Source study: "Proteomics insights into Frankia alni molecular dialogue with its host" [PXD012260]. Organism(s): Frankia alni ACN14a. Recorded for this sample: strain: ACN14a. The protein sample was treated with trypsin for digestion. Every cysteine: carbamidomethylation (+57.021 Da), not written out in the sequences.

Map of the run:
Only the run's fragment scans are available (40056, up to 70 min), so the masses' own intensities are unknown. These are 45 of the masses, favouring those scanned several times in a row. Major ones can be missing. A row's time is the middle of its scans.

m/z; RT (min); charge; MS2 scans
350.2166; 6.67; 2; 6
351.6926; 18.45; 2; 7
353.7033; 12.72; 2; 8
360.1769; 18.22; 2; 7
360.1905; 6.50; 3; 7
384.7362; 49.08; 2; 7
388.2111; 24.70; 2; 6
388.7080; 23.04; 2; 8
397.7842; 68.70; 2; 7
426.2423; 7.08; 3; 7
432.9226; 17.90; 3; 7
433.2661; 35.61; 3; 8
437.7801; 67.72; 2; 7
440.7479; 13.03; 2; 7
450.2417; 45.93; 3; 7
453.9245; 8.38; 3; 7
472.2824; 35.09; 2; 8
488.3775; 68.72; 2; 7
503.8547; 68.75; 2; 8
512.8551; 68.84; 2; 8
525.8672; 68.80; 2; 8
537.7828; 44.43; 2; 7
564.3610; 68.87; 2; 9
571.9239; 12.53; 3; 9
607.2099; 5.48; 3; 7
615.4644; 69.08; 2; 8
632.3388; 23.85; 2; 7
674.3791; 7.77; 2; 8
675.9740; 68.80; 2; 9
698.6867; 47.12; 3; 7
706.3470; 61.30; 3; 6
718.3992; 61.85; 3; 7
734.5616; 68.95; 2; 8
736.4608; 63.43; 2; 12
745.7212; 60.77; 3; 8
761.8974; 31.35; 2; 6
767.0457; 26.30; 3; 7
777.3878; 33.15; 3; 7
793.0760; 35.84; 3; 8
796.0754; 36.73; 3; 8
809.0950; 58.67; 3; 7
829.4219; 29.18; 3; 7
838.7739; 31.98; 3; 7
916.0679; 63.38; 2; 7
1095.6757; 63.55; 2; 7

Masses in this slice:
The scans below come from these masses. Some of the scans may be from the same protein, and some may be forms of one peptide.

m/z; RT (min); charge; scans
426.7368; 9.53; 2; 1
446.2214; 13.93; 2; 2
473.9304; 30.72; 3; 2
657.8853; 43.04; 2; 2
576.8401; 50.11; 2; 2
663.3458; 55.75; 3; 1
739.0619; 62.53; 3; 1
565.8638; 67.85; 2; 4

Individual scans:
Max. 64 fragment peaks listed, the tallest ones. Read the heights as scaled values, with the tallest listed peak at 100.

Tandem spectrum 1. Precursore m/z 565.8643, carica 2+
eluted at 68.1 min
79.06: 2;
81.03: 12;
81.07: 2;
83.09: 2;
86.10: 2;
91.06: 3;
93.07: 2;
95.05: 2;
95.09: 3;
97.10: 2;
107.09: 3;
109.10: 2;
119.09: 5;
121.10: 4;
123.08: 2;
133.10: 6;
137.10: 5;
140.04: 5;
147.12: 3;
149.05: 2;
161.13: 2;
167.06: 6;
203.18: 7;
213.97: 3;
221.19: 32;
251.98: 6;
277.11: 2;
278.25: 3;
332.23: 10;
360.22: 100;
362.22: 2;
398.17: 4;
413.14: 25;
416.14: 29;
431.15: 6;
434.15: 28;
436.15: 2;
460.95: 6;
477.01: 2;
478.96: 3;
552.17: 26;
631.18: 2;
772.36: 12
Plausible peptides: unassigned

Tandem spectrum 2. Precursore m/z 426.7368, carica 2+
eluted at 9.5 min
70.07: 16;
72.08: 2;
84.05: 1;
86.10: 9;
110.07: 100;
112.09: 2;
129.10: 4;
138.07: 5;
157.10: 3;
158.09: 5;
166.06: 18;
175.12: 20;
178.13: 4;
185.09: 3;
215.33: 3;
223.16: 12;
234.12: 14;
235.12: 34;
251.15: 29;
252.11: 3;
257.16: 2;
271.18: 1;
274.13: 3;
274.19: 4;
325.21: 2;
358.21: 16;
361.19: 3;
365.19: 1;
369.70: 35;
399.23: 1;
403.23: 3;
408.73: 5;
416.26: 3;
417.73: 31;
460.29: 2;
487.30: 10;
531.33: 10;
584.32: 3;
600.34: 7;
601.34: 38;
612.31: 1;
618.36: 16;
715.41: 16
Plausible peptides:
  HPSASVVR	99%
Protein: DUF742 domain-containing protein (FRAAL0485, Q0RTE1)
Peak annotations: 70.07 is immonium P, 72.08 is immonium V, 110.07 is immonium H, 112.09 is immonium R-NH3, 157.10 is int PS-CO, 158.09 is y(1)-NH3, 175.12 is y(1), 185.09 is int PS, 235.12 is b(2), 257.16 is y(2)-NH3, 274.19 is y(2), 358.21 is y(7)++, 417.73 is prec-H2O++, 460.29 is y(4), 531.33 is y(5), 600.34 is y(6)-H2O, 618.36 is y(6), 715.41 is y(7)
Further peaks fit a co-eluting peptide: LHNAQLR (2+, m/z 426.25): 251.15 is b(2), 365.19 is b(3), 416.26 is y(3), 487.30 is y(4), 601.34 is y(5)

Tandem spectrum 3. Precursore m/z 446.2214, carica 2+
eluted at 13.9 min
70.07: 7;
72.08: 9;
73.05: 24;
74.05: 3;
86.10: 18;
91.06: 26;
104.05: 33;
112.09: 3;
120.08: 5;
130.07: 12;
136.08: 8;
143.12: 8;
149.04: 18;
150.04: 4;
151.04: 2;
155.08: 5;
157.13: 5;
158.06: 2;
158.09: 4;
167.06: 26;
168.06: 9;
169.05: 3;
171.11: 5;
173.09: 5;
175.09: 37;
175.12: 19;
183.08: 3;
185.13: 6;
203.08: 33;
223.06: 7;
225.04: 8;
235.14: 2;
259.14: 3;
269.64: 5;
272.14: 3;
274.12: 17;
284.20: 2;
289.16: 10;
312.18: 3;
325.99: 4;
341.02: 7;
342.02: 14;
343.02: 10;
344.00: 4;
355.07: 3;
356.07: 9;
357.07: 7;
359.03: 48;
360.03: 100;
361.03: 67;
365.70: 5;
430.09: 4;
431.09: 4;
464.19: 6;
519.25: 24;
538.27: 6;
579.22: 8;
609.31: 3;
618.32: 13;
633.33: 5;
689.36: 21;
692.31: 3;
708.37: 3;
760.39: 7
Plausible peptides:
  MAAVTENR	99%
Protein: ABC-type Fe3+-siderophores transport system (FRAAL4168, Q0RI61)
Peak annotations: 72.08 is immonium V, 104.05 is immonium M, 112.09 is immonium R-NH3, 158.09 is y(1)-NH3, 175.09 is a(2), 175.12 is y(1), 203.08 is b(2), 272.14 is y(2)-NH3, 274.12 is b(3), 289.16 is y(2), 519.25 is y(4), 618.32 is y(5), 689.36 is y(6), 760.39 is y(7)

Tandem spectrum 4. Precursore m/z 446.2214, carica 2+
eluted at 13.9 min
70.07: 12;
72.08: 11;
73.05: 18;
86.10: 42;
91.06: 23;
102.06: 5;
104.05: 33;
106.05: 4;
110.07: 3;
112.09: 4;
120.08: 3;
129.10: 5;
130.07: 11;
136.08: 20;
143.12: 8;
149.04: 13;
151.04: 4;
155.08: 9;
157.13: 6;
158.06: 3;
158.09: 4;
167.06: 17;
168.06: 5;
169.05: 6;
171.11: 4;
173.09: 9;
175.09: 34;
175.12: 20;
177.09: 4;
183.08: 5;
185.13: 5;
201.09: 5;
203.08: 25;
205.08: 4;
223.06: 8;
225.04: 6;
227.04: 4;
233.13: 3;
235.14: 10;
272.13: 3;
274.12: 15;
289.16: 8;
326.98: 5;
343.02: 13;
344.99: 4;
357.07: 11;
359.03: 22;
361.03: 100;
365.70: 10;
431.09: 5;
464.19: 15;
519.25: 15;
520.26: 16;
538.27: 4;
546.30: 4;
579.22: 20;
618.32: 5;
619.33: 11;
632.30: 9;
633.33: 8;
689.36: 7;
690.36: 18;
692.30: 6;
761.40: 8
The same precursor as scan 3 and at about the same time. Recurring here: that scan's b(2), b(3), y(1), y(2), y(4), y(5) and y(6).
Plausible peptides:
  MAAVTENR	99%
Protein: ABC-type Fe3+-siderophores transport system (FRAAL4168, Q0RI61)
Peak annotations: 72.08 is immonium V, 102.06 is immonium E, 104.05 is immonium M, 112.09 is immonium R-NH3, 158.09 is y(1)-NH3, 175.09 is a(2), 175.12 is y(1), 203.08 is b(2), 272.13 is y(2)-NH3, 274.12 is b(3), 289.16 is y(2), 519.25 is y(4), 618.32 is y(5), 689.36 is y(6)

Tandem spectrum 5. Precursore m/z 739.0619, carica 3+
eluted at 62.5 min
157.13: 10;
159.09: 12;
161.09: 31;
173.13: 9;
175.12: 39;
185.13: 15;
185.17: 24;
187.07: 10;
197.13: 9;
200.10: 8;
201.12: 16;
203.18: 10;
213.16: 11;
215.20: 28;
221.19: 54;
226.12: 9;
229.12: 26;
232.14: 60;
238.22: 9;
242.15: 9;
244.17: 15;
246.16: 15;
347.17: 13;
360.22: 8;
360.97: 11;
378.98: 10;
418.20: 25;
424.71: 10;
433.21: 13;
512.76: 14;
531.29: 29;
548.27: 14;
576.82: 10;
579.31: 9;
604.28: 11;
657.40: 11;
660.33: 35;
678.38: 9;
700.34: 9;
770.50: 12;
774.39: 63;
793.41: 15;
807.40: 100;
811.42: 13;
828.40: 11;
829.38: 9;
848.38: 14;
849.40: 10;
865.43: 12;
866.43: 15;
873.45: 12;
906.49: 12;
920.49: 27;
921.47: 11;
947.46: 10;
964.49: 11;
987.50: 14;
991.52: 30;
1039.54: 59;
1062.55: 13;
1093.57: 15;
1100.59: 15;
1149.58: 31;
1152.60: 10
Plausible peptides: none found
A peptide near this m/z would explain some peaks: VLGAAGGGIDLDLAALFELADGR (3+, m/z 738.73): 175.12 is y(1), 213.16 is b(2), 232.14 is y(2), 347.17 is y(3), 418.20 is y(4), 531.29 is y(5), 660.33 is y(6), 807.40 is y(7), 920.49 is y(8), 991.52 is y(9), 1039.54 is b(12)

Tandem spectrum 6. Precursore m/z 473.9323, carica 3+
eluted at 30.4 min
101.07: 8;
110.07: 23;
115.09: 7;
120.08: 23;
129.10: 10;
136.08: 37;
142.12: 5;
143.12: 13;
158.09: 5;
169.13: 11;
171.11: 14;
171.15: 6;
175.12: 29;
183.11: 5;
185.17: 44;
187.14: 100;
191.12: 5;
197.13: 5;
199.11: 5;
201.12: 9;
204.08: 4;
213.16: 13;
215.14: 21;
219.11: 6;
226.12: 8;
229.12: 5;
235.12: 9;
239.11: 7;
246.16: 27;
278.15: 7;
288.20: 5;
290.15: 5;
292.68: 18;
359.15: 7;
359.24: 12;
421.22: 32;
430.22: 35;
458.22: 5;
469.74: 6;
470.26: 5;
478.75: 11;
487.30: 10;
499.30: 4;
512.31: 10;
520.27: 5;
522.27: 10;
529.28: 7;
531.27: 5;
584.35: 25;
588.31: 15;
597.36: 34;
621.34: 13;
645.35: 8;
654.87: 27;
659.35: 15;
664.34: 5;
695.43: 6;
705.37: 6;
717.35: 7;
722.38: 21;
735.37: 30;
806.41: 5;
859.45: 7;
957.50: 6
Plausible peptides:
  EKTLAEYPQIAR with an M+1 precursor	90%
Protein: ABC-type Fe3+-siderophores transport system (FRAAL4168, Q0RI61)
Peak annotations: 101.07 is immonium Q, 136.08 is immonium Y, 158.09 is y(1)-NH3, 175.12 is y(1), 246.16 is y(2), 292.68 is y(5)++, 359.24 is y(3), 458.22 is b(8)-NH3++, 487.30 is y(4), 584.35 is y(5)

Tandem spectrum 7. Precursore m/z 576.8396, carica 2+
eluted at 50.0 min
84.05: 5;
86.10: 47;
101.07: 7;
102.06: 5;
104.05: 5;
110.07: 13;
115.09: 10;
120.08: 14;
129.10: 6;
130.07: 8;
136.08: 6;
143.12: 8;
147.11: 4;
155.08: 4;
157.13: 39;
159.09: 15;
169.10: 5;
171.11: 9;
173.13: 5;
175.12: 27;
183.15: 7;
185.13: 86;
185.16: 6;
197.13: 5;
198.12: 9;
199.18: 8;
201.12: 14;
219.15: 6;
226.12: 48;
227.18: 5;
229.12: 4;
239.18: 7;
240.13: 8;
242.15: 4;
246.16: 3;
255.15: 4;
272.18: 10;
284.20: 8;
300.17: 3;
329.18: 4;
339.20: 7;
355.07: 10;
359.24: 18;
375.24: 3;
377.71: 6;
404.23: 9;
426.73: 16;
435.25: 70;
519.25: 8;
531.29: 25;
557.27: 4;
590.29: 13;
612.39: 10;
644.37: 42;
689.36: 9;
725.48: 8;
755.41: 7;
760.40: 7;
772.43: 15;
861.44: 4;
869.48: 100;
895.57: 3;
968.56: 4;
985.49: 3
Plausible peptides:
  ALVPQIGDALR	99%
Protein: ABC-type Fe3+-siderophores transport system (FRAAL4168, Q0RI61)
Peak annotations: 84.05 is immonium Q-NH3, 86.10 is immonium L/I, 101.07 is immonium Q, 143.12 is int IG-CO, 157.13 is a(2), 171.11 is int IG, 175.12 is y(1), 185.13 is b(2), 197.13 is int VP, 198.12 is int PQ-CO, 226.12 is int PQ, 242.15 is int QI, 284.20 is b(3), 339.20 is int PQI, 359.24 is y(3), 377.71 is y(7)-H2O++, 426.73 is y(8)-NH3++, 435.25 is y(8)++, 531.29 is y(5), 644.37 is y(6), 755.41 is y(7)-NH3, 772.43 is y(7), 869.48 is y(8), 968.56 is y(9)
Further peaks fit a co-eluting peptide: WLAADPAAATAVADASAR (3+, m/z 576.63): 246.16 is y(2), 300.17 is b(2), 404.23 is y(4), 519.25 is y(5), 557.27 is b(5), 590.29 is y(6), 689.36 is y(7), 760.40 is y(8), 861.44 is y(9)

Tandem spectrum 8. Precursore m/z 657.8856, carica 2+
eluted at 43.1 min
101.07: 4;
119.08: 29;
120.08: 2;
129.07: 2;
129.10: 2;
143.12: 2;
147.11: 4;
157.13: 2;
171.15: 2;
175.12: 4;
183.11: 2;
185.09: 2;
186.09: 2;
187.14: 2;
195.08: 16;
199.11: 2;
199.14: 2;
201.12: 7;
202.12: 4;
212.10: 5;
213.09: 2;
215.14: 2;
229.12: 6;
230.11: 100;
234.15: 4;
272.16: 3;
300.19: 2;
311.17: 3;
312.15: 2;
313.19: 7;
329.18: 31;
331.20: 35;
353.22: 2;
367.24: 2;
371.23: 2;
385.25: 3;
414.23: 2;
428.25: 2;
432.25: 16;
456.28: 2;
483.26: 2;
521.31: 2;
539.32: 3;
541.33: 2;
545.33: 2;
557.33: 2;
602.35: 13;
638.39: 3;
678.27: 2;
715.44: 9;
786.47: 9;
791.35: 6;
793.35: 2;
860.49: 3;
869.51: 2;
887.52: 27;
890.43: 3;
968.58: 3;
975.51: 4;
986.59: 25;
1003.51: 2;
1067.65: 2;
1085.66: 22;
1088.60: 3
Plausible peptides:
  TQVVTALGLTPSK	99%
Protein: ABC-type Fe3+-siderophores transport system (FRAAL4168, Q0RI61)
Peak annotations: 101.07 is immonium Q, 129.10 is y(1)-H2O, 147.11 is y(1), 171.15 is int VV-CO, 183.11 is int VT-H2O, 185.09 is int PS, 187.14 is int LT-CO, 199.11 is int TP, 199.14 is int VV, 201.12 is int VT, 202.12 is a(2), 212.10 is b(2)-H2O, 213.09 is b(2)-NH3, 215.14 is int LT, 230.11 is b(2), 234.15 is y(2), 272.16 is int VTA, 300.19 is int VVT, 311.17 is b(3)-H2O, 312.15 is b(3)-NH3, 313.19 is y(3)-H2O, 329.18 is b(3), 331.20 is y(3), 371.23 is int VVTA, 414.23 is y(4)-H2O, 428.25 is b(4), 432.25 is y(4), 545.33 is y(5), 602.35 is y(6), 715.44 is y(7), 786.47 is y(8), 869.51 is y(9)-H2O, 887.52 is y(9), 968.58 is y(10)-H2O, 986.59 is y(10), 1067.65 is y(11)-H2O, 1085.66 is y(11)
Further peaks fit a co-eluting peptide: LAQLVLDDTDGR (2+, m/z 658.35): 175.12 is y(1), 678.27 is y(6), 791.35 is y(7), 890.43 is y(8), 1003.51 is y(9)

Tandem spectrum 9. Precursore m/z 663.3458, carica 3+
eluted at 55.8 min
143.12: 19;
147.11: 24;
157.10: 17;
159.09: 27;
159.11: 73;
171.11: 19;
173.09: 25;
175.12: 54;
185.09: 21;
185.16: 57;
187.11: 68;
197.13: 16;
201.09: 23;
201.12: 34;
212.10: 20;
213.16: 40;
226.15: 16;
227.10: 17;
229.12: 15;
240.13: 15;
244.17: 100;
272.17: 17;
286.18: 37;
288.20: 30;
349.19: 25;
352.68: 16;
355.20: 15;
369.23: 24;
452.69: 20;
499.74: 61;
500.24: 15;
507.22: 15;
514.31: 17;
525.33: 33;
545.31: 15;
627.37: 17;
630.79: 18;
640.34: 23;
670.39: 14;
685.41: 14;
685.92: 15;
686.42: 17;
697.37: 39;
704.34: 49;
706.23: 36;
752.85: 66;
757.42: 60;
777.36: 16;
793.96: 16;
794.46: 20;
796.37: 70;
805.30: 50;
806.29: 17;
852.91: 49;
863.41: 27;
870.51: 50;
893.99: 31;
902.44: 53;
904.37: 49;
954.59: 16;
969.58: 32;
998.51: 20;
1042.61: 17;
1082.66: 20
Plausible peptides:
  M[+15.9949]ADADADVVIVLSQQGLPK with an M+2 precursor	99%
Protein: ABC-type Fe3+-siderophores transport system (FRAAL4168, Q0RI61)
Peak annotations: 147.11 is y(1), 226.15 is y(2)-H2O, 244.17 is y(2), 670.39 is y(6), 706.23 is b(7), 757.42 is y(7), 805.30 is b(8), 870.51 is y(8), 904.37 is b(9), 969.58 is y(9), 1082.66 is y(10)

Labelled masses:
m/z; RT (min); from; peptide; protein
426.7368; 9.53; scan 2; HPSASVVR; DUF742 domain-containing protein (Q0RTE1)
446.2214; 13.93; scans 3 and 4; MAAVTENR; ABC-type Fe3+-siderophores transport system (Q0RI61)
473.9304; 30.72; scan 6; EKTLAEYPQIAR with an M+1 precursor; ABC-type Fe3+-siderophores transport system (Q0RI61)
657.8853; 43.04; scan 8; TQVVTALGLTPSK; ABC-type Fe3+-siderophores transport system (Q0RI61)
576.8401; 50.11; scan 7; ALVPQIGDALR; ABC-type Fe3+-siderophores transport system (Q0RI61)
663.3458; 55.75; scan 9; M[+15.9949]ADADADVVIVLSQQGLPK with an M+2 precursor; ABC-type Fe3+-siderophores transport system (Q0RI61)
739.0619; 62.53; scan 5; unlabelled; -
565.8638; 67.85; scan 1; unlabelled; -

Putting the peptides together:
- Scans 3, 4, 6, 7, 8 and 9: 5 peptides of ABC-type Fe3+-siderophores transport system (FRAAL4168, Q0RI61). These scans cover residues 173-185, 204-242 and 268-278 of its 278 residues.